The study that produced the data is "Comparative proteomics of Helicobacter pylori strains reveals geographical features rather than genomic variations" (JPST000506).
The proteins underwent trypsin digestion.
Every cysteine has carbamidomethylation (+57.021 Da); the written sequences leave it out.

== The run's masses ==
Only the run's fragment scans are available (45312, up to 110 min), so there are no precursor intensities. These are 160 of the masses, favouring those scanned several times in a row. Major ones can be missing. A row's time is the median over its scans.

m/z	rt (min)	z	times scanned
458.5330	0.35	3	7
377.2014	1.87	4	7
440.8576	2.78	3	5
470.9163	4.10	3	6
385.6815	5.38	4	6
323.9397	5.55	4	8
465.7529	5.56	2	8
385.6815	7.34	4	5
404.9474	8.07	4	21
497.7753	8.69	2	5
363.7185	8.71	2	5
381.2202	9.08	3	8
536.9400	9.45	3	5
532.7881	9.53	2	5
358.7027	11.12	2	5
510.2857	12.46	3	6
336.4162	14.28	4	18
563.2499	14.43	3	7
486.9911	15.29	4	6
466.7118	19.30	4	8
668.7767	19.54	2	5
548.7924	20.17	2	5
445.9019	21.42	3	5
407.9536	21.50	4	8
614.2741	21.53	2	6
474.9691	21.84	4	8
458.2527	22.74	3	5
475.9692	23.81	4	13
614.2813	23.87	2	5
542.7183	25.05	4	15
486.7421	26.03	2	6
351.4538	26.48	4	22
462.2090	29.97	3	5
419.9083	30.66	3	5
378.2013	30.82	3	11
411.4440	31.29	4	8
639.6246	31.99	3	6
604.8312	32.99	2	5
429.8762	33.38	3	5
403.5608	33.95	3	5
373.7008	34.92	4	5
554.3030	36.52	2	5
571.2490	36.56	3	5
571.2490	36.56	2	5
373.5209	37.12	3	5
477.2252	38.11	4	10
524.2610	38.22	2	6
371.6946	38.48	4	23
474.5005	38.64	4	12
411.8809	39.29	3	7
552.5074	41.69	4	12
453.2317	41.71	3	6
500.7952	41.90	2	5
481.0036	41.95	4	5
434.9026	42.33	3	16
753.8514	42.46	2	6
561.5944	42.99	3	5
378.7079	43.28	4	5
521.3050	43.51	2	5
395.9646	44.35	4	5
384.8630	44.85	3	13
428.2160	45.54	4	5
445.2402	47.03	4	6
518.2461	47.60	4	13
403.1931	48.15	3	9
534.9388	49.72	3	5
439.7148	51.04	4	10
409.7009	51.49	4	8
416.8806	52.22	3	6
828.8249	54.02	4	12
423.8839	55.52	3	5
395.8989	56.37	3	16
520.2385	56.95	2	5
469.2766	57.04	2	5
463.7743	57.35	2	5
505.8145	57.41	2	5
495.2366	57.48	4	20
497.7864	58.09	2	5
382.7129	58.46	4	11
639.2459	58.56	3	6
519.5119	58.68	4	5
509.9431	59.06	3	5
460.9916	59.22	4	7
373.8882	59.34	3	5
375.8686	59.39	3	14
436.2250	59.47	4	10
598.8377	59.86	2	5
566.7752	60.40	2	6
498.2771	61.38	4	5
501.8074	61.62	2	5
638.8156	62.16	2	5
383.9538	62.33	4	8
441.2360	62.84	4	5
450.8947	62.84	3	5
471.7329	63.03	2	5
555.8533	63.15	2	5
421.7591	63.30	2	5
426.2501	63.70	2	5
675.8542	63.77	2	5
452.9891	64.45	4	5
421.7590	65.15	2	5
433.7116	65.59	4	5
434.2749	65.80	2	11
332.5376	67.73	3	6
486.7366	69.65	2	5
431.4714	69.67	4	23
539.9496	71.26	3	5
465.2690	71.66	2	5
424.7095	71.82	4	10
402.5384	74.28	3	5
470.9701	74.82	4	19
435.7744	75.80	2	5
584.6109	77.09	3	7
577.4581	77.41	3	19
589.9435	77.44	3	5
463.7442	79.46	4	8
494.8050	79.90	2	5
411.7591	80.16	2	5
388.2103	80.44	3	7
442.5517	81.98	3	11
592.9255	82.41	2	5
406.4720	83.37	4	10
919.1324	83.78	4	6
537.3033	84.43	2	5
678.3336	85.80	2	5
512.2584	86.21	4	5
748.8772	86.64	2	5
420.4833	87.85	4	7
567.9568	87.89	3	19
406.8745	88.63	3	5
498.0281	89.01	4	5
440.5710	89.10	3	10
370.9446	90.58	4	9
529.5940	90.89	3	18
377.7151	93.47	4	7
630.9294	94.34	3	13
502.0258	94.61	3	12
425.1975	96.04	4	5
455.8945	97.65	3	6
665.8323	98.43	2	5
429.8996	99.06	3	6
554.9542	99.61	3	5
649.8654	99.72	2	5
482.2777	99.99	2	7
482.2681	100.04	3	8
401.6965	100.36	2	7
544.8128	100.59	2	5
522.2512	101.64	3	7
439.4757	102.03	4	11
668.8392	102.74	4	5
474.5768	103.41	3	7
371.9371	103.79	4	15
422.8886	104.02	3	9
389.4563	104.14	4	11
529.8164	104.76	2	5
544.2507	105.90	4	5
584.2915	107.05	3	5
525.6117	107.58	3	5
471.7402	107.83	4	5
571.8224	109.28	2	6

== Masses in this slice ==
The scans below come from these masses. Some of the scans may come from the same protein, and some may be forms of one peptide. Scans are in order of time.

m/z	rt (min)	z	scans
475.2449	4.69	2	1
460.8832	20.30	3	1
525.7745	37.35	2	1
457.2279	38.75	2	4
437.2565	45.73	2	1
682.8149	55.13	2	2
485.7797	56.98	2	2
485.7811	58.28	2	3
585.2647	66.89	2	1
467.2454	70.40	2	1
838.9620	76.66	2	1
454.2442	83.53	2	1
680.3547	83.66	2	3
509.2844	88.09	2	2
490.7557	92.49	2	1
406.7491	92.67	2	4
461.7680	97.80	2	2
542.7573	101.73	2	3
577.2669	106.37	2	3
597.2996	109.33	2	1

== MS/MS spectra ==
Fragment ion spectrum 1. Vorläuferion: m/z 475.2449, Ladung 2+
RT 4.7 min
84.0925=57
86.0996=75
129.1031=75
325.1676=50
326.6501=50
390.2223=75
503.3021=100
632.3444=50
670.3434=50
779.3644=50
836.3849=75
Peptide: LGM(+15.99)EIGSAR [0.99]
Marked peaks: y5 at 503.3021, y6 +E at 632.3444, y7 +M(+15.99) at 779.3644, y8 +G at 836.3849

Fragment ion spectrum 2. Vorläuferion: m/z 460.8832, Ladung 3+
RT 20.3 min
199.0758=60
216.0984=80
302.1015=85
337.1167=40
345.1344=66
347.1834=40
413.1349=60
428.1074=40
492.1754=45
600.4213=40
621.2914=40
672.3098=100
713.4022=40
Peptide: SQEM(+15.99)ISQGEDIK [0.90]
Marked peaks: b2 +SQ at 216.0984, b3 +E at 345.1344, b4 +M(+15.99) at 492.1754, y6-17 at 672.3098

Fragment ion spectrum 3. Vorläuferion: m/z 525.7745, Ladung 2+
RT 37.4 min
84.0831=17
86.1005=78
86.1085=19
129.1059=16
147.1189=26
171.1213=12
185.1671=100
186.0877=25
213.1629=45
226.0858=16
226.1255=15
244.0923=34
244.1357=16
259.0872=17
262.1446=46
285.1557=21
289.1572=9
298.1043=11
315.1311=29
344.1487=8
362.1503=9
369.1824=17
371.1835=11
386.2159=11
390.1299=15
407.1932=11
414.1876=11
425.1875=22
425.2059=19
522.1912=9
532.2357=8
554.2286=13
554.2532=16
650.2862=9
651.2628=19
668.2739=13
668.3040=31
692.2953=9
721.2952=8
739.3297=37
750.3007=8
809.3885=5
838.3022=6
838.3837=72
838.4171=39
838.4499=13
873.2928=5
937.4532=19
Peptide: IVVANEYDK [0.99]
Marked peaks: y2 +DK at 262.1446, y3 +Y at 425.2059, y4 +E at 554.2532, y5 +N at 668.3040, y6 +A at 739.3297, y7 +V at 838.3837, y8 +V at 937.4532, b2 +IV at 213.1629, y3-18 at 407.1932, y5-18 at 650.2862, y5-17 at 651.2628, a2 at 185.1671, VAN internal at 285.1557, ANE internal at 315.1311

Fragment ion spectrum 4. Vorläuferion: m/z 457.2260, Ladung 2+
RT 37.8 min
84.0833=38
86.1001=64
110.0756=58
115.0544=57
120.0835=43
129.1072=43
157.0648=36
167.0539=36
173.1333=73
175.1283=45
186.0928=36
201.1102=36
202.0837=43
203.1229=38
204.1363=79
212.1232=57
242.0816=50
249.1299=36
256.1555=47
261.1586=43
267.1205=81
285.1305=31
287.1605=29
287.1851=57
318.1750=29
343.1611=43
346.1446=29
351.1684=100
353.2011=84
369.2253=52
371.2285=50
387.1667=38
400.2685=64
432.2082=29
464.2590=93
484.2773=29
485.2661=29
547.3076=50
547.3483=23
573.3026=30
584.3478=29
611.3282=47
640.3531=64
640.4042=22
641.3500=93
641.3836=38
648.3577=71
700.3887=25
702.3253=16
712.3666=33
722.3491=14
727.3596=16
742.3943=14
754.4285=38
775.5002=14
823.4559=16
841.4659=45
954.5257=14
Peptide: SNTFLM(+15.99)GK [0.99]
Marked peaks: y2 +GK at 204.1363, y3 +M(+15.99) at 351.1684, y4 +L at 464.2590, y5 +F at 611.3282, y6 +T at 712.3666, b2 +SN at 202.0837, imm F at 120.0835

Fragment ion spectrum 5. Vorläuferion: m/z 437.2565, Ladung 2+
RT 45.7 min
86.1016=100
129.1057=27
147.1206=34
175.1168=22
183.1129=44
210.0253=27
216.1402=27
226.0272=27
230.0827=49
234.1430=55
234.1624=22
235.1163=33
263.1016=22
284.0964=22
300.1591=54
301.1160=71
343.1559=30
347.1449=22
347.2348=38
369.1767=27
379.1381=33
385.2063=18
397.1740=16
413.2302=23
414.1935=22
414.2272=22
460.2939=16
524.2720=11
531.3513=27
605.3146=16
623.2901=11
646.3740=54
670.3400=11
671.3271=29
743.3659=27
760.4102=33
Peptide: LNDALISK [0.99]
Marked peaks: y2 +SK at 234.1430, y3 +I at 347.2348, y5 +AL at 531.3513, y6 +D at 646.3740, y7 +N at 760.4102, b3 +LND at 343.1559, b4 +A at 414.1935, b4-17 at 397.1740

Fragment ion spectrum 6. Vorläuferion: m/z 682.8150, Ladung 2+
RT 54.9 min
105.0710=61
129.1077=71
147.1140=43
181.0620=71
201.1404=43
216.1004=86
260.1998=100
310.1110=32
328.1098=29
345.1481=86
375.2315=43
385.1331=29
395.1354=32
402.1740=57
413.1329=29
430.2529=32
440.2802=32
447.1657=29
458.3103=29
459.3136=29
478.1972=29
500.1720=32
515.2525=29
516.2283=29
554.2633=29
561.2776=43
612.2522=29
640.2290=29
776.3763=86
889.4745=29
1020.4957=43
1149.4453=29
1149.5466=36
Peptide: SQEMISQGEDIK [0.99]
Marked peaks: y1 +K at 147.1140, y2 +I at 260.1998, y5 +GED at 561.2776, y7 +SQ at 776.3763, y8 +I at 889.4745, y9 +M at 1020.4957, y10 +E at 1149.5466, b2 +SQ at 216.1004, b3-17 at 328.1098

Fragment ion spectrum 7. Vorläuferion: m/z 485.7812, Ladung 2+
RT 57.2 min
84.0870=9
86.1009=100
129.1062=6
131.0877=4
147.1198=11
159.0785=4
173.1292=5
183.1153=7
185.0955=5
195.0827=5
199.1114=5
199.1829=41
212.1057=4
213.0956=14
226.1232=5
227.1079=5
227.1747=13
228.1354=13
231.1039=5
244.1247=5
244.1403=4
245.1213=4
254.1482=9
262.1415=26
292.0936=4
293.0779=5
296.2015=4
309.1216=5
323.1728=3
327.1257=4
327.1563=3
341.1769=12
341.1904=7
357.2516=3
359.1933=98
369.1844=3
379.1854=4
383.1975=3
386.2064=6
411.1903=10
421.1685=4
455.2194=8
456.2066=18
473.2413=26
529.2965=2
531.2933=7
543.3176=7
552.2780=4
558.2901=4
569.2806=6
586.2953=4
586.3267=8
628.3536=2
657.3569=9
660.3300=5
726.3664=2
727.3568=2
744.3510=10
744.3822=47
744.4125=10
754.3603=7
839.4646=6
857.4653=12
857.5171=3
Peptide: ILSAINPDK [0.99]
Marked peaks: y2 +DK at 262.1415, y3 +P at 359.1933, y4 +N at 473.2413, y5 +I at 586.3267, y6 +A at 657.3569, y7 +S at 744.3822, y8 +L at 857.4653, b2 +IL at 227.1747, y2-18 at 244.1247, y3-18 at 341.1769, y4-18 at 455.2194, y4-17 at 456.2066, y7-18 at 726.3664, y7-17 at 727.3568, y8-18 at 839.4646, b3-18 at 296.2015, a2 at 199.1829, SA internal at 159.0785, IN internal at 228.1354, SAIN internal at 386.2064

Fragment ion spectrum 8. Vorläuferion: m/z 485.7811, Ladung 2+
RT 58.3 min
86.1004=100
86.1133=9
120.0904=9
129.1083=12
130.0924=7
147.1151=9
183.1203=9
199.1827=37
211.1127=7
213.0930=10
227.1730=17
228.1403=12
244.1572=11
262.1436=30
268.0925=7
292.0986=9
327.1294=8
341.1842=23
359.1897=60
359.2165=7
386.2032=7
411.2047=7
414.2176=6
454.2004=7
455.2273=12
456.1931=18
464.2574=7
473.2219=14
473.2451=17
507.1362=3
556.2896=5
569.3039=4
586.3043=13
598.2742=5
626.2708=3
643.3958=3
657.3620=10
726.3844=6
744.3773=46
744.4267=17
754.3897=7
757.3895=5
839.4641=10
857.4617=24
Same precursor as scan 7. Shared peaks include that scan's b2, y2, y3, y6, y7 and y8.
Peptide: ILSAINPDK [0.99]
Marked peaks: y1 +K at 147.1151, y2 +D at 262.1436, y3 +P at 359.1897, y5 +IN at 586.3043, y6 +A at 657.3620, y7 +S at 744.3773, y8 +L at 857.4617, b2 +IL at 227.1730, y3-18 at 341.1842, y4-18 at 455.2273, y5-17 at 569.3039, y7-18 at 726.3844, y8-18 at 839.4641, a2 at 199.1827, NPD internal at 327.1294, SAIN internal at 386.2032

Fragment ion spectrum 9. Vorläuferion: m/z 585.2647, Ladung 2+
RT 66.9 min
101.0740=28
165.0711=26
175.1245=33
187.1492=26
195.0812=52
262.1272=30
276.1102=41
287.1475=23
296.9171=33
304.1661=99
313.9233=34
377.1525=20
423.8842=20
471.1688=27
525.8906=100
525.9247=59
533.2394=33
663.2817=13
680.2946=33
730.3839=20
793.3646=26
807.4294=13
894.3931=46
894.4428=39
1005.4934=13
Peptide: M(+15.99)QTLFNDER [0.99]
Marked peaks: y1 +R at 175.1245, y2 +E at 304.1661, y4 +ND at 533.2394, y7 +TLF at 894.4428, b2 +M(+15.99)Q at 276.1102, b3 +T at 377.1525, y5-17 at 663.2817

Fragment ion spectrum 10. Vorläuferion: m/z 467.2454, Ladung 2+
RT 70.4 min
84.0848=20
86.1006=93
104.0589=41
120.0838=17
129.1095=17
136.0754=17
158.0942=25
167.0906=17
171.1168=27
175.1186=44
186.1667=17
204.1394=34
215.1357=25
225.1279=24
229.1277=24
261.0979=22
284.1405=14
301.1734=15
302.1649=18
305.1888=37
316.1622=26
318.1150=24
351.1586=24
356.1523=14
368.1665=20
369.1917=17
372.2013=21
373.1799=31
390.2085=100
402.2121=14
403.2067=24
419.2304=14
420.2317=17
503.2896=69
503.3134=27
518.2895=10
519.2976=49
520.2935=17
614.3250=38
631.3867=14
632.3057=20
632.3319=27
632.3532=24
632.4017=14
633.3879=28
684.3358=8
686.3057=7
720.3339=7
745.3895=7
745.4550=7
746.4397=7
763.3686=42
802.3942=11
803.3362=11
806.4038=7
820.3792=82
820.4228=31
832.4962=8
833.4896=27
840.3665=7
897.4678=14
Relative to scan 1, the neutral mass is about 16.00 Da lighter. Recurring here: scan 1's y5 and y6. Moved by the same mass: that scan's y7 to 763.3686, y8 to 820.3792.
Peptide: LGMEIGSAR [0.99]
Marked peaks: y1 +R at 175.1186, y4 +GSA at 390.2085, y5 +I at 503.2896, y6 +E at 632.3319, y7 +M at 763.3686, y8 +G at 820.3792, y1-17 at 158.0942, y2-17 at 229.1277, y3-17 at 316.1622, y4-18 at 372.2013, y4-17 at 373.1799, y6-18 at 614.3250, y8-18 at 802.3942, b3-18 at 284.1405

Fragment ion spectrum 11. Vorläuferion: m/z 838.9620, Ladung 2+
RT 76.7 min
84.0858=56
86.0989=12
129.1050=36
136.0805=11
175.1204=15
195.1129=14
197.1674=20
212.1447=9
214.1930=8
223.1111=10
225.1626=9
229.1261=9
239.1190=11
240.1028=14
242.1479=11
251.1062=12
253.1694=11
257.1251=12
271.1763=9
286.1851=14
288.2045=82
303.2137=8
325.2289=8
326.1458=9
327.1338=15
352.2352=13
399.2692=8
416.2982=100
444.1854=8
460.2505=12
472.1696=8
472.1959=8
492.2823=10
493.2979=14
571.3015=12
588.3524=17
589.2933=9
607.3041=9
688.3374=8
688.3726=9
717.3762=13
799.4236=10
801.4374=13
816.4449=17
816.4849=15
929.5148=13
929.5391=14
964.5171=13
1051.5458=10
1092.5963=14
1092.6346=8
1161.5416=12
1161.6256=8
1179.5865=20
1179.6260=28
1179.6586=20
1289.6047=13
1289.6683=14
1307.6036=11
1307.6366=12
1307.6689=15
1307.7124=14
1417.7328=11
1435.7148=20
Peptide: KIQQSYLVEGDLRK [0.99]
Marked peaks: y2 +RK at 303.2137, y3 +L at 416.2982, y5 +GD at 588.3524, y6 +E at 717.3762, y7 +V at 816.4449, y8 +L at 929.5391, y9 +Y at 1092.5963, y10 +S at 1179.6260, y11 +Q at 1307.7124, y2-17 at 286.1851, y3-17 at 399.2692, y7-17 at 799.4236, y10-18 at 1161.6256, y11-18 at 1289.6683, y12-18 at 1417.7328, b2-17 at 225.1626, b3-18 at 352.2352, a2 at 214.1930, imm L/I at 86.0989

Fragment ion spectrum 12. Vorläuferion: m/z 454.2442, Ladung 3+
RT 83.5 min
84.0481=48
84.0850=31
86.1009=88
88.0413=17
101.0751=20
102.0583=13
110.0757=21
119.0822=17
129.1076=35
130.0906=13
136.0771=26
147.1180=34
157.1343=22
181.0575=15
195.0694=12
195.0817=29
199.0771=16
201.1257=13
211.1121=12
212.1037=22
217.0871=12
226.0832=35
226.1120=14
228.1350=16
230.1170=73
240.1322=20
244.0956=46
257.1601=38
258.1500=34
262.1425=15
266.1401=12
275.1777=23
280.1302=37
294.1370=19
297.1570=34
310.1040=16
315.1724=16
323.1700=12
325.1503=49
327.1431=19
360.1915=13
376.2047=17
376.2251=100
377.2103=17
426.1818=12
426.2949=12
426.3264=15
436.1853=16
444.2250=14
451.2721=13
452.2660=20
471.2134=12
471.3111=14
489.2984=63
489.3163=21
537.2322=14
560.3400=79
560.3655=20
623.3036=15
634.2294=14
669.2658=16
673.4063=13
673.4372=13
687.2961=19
Peptide: ENVQTDLAITQK picked at isotope +1 [0.99]
Marked peaks: y3 +TQK at 376.2251, y4 +I at 489.2984, y5 +A at 560.3400, y6 +L at 673.4372, b2 +EN at 244.0956, b4 +VQ at 471.2134, b6 +TD at 687.2961, y2-18 at 257.1601, y2-17 at 258.1500, b2-18 at 226.0832, b3-18 at 325.1503, a3 at 315.1724

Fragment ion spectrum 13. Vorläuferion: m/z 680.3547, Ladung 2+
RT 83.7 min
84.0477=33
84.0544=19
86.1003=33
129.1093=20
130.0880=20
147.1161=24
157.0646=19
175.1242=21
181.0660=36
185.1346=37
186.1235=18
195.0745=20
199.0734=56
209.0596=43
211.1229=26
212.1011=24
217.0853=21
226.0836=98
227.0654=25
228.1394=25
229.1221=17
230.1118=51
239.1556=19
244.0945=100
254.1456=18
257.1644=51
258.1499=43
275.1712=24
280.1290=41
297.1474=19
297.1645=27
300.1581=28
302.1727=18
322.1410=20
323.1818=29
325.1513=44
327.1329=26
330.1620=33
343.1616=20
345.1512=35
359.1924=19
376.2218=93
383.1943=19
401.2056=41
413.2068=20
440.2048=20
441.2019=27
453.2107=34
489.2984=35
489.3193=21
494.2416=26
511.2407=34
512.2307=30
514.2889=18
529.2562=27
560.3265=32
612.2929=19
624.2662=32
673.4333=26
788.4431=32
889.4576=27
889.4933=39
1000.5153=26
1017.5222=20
Peptide: ENVQTDLAITQK [0.99]
Marked peaks: y2 +QK at 275.1712, y3 +T at 376.2218, y4 +I at 489.2984, y6 +LA at 673.4333, y7 +D at 788.4431, y8 +T at 889.4933, b2 +EN at 244.0945, b3 +V at 343.1616, y1-17 at 130.0880, y2-17 at 258.1499, y3-17 at 359.1924, y9-17 at 1000.5153, b2-18 at 226.0836, b2-17 at 227.0654, b3-18 at 325.1513, b4-18 at 453.2107, DLA internal at 300.1581, TDLA internal at 401.2056

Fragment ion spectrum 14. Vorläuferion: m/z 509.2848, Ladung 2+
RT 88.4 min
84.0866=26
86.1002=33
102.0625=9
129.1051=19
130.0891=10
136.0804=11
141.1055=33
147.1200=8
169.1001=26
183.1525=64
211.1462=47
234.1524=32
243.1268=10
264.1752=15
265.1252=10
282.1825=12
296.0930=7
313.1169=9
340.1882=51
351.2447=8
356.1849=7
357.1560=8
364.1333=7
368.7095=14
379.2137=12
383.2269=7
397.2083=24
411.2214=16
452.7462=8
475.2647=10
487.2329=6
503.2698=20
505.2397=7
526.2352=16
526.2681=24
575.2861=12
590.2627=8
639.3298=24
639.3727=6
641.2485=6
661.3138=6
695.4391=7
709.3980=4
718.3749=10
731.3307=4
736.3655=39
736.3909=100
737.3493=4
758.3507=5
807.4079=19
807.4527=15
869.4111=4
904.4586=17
Peptide: IPAPLEYSK [0.98]
Marked peaks: y3 +YSK at 397.2083, y5 +LE at 639.3298, y6 +P at 736.3909, y8(2+) +PA at 452.7462, b2 +IP at 211.1462, b3 +A at 282.1825, y6-18 at 718.3749, b3-18 at 264.1752, a2 at 183.1525, PLE internal at 340.1882

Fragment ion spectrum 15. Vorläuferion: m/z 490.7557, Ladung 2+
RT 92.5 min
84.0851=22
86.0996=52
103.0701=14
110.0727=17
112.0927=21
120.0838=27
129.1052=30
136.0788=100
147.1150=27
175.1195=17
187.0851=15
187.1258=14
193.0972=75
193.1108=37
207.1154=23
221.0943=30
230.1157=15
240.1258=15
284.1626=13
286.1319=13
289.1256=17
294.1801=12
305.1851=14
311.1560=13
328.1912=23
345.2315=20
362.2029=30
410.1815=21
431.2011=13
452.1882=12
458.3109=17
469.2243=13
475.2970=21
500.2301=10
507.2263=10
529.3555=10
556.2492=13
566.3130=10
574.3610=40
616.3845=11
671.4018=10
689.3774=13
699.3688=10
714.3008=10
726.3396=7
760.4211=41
Peptide: GYADVLGSAK [0.99]
Marked peaks: y1 +K at 147.1150, y3 +SA at 305.1851, y4 +G at 362.2029, y5 +L at 475.2970, y6 +V at 574.3610, y7 +D at 689.3774, y8 +A at 760.4211, b2 +GY at 221.0943, a2 at 193.0972, DVL internal at 328.1912, imm L/I at 86.0996, imm Y at 136.0788

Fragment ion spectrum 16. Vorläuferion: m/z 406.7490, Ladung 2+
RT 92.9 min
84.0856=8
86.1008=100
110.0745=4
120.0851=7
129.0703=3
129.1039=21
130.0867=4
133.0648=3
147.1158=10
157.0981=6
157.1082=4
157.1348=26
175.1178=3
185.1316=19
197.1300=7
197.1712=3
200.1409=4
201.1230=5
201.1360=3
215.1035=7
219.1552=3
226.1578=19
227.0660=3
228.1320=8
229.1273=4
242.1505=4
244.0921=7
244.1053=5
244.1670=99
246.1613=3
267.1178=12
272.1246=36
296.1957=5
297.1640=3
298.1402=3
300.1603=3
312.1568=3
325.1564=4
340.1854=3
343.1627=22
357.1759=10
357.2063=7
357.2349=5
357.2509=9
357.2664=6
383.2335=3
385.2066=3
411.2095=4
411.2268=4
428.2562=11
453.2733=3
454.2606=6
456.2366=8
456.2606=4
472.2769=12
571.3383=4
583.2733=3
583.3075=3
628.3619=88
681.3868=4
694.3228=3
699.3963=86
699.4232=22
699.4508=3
Peptide: IAGVDLPK [0.99]
Marked peaks: y2 +PK at 244.1670, y3 +L at 357.2509, y4 +D at 472.2769, y5 +V at 571.3383, y6 +G at 628.3619, y7 +A at 699.3963, b2 +IA at 185.1316, b3 +G at 242.1505, b5 +VD at 456.2366, y1-18 at 129.1039, y1-17 at 130.0867, y4-18 at 454.2606, y4-17(2+) at 228.1320, y7-18 at 681.3868, a2 at 157.1348, GV internal at 157.0981, VD internal at 215.1035, GVD internal at 272.1246, AGVD internal at 343.1627, GVDL internal at 385.2066

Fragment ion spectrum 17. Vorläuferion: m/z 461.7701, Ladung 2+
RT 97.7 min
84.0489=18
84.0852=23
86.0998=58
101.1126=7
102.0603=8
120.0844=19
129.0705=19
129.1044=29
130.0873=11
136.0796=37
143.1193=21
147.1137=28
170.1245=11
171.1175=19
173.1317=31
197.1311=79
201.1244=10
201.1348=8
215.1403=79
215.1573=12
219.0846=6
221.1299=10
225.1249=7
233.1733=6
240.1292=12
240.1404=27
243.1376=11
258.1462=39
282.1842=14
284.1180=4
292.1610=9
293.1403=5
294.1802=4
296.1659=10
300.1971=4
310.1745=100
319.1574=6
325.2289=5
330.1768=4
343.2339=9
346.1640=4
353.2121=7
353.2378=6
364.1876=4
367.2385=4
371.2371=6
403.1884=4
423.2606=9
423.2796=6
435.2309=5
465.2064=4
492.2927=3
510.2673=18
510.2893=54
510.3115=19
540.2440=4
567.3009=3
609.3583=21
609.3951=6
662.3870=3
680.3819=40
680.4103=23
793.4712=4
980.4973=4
Peptide: EIAVSIYK [0.99]
Marked peaks: y1 +K at 147.1137, y2 +Y at 310.1745, y3 +I at 423.2606, y4 +S at 510.2893, y5 +V at 609.3583, y6 +A at 680.4103, y7 +I at 793.4712, b2 +EI at 243.1376, y1-17 at 130.0873, y6-18 at 662.3870, b2-18 at 225.1249, b3-18 at 296.1659, a2 at 215.1403, AVS internal at 258.1462, SIY internal at 364.1876

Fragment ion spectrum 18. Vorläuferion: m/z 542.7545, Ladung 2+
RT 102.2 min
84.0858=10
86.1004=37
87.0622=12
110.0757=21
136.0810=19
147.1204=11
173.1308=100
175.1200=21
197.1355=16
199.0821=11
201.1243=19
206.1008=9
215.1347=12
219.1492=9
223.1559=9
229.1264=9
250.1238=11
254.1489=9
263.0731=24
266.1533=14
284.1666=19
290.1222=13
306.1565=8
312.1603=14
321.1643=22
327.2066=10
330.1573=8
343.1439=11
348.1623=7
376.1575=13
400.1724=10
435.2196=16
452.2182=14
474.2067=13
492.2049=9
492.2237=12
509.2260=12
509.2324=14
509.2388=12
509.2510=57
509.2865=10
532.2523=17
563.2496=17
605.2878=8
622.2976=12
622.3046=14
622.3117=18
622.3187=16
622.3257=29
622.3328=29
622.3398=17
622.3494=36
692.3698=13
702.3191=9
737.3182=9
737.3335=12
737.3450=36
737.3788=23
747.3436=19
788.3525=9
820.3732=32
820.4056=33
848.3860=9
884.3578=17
Peptide: SLM(+15.99)DLGNYR [0.99]
Marked peaks: y1 +R at 175.1200, y3 +NY at 452.2182, y4 +G at 509.2510, y5 +L at 622.3328, y6 +D at 737.3450, b2 +SL at 201.1243, b3 +M(+15.99) at 348.1623, b7 at 747.3436, y4-17 at 492.2237, a2 at 173.1308, LM(+15.99)D internal at 376.1575

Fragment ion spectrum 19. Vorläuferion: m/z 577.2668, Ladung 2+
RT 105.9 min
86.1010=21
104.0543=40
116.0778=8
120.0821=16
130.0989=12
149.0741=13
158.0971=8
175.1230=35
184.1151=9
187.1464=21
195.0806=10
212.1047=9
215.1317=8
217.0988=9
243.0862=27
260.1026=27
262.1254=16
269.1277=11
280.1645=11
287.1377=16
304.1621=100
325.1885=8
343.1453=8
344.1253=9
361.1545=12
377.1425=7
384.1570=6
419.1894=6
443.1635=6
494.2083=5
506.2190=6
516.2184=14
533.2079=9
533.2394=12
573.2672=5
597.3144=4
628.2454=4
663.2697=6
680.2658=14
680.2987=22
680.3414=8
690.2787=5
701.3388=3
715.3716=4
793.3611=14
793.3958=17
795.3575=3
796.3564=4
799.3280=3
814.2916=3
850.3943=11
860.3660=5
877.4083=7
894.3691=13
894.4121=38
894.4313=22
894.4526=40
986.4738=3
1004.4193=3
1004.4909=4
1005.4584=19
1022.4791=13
Against scan 9, this peptide measures about 16.00 Da lighter. Shared peaks include that scan's y2, y4 and y7. Moved by the same mass: scan 9's b3 to 361.1545.
Peptide: MQTLFNDER [0.99]
Marked peaks: y2 +ER at 304.1621, y3 +D at 419.1894, y4 +N at 533.2394, y5 +F at 680.2987, y6 +L at 793.3958, y7 +T at 894.4313, y8 +Q at 1022.4791, b2 +MQ at 260.1026, b3 +T at 361.1545, y2-17 at 287.1377, y5-17 at 663.2697, y7-17 at 877.4083, y8-18 at 1004.4909, y8-17 at 1005.4584, b3-18 at 343.1453, b3-17 at 344.1253, imm M at 104.0543, imm F at 120.0821

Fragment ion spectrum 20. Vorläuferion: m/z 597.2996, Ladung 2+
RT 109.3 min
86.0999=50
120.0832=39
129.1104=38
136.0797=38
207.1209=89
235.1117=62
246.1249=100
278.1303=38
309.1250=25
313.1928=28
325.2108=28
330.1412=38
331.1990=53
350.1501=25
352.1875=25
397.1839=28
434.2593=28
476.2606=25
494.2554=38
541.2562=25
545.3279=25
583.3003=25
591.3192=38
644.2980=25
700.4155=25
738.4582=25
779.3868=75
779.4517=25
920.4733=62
Peptide: CILTDPYPSK [0.90]
Marked peaks: y3 +PSK at 331.1990, y4 +Y at 494.2554, y5 +P at 591.3192, y8 +LTD at 920.4733, y3-18 at 313.1928, a2 at 246.1249

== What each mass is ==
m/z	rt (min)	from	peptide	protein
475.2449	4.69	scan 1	LGM(+15.99)EIGSAR	Type II restriction endonuclease subunit R (A0A2A6SGT0)
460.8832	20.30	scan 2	SQEM(+15.99)ISQGEDIK	Methyl-accepting chemotaxis protein (A0A7K1NZ06)
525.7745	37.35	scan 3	IVVANEYDK	Cytosine-specific methyltransferase (A0A1Q2RT91)
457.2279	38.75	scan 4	SNTFLM(+15.99)GK	a variant or close relative of Methyl-accepting chemotaxis protein (A0A7K1NZ06)
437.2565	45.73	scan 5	LNDALISK	gpsA
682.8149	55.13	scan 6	SQEMISQGEDIK	Methyl-accepting chemotaxis protein (A0A7K1NZ06)
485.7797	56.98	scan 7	ILSAINPDK	Methyl-accepting chemotaxis protein (A0A7K1NZ06)
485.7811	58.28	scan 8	ILSAINPDK	Methyl-accepting chemotaxis protein (A0A7K1NZ06)
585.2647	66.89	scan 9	M(+15.99)QTLFNDER	Type II restriction endonuclease subunit R (A0A2A6SGT0)
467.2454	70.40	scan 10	LGMEIGSAR	Type II restriction endonuclease subunit R (A0A2A6SGT0)
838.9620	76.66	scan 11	KIQQSYLVEGDLRK	rpsM
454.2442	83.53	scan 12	ENVQTDLAITQK picked at isotope +1	Type II restriction endonuclease subunit R (A0A2A6SGT0)
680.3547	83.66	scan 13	ENVQTDLAITQK	Type II restriction endonuclease subunit R (A0A2A6SGT0)
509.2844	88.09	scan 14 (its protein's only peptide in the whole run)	IPAPLEYSK	trmD (rests on one peptide)
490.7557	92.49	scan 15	GYADVLGSAK	lptA
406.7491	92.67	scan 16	IAGVDLPK	rpsM
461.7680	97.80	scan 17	EIAVSIYK	Cytosine-specific methyltransferase (A0A1Q2RT91)
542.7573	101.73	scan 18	SLM(+15.99)DLGNYR	rpsM
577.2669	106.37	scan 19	MQTLFNDER	Type II restriction endonuclease subunit R (A0A2A6SGT0)
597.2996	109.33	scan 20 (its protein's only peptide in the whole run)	CILTDPYPSK	General glycosylation pathway protein (A0A0L0PLP4) (rests on one peptide)

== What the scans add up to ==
- Scans 1, 9, 10, 12, 13 and 19: 3 peptides of Type II restriction endonuclease subunit R (EGW01_07495, A0A2A6SGT0). These scans cover residues 1-9, 35-43 and 58-69 of its 204 residues.
- Scans 2, 4, 6, 7 and 8: 3 peptides of Methyl-accepting chemotaxis protein (F7218_01955, A0A7K1NZ06) or of its close relatives.
- Scans 3 and 17: 2 peptides of Cytosine-specific methyltransferase (F7218_06885, A0A1Q2RT91). These scans cover residues 24-32 and 317-324 of its 327 residues.
- Scans 11, 16 and 18: 3 peptides of Small ribosomal subunit protein uS13 (rpsM, P56020). These scans cover residues 4-11, 59-72 and 80-88 of its 120 residues.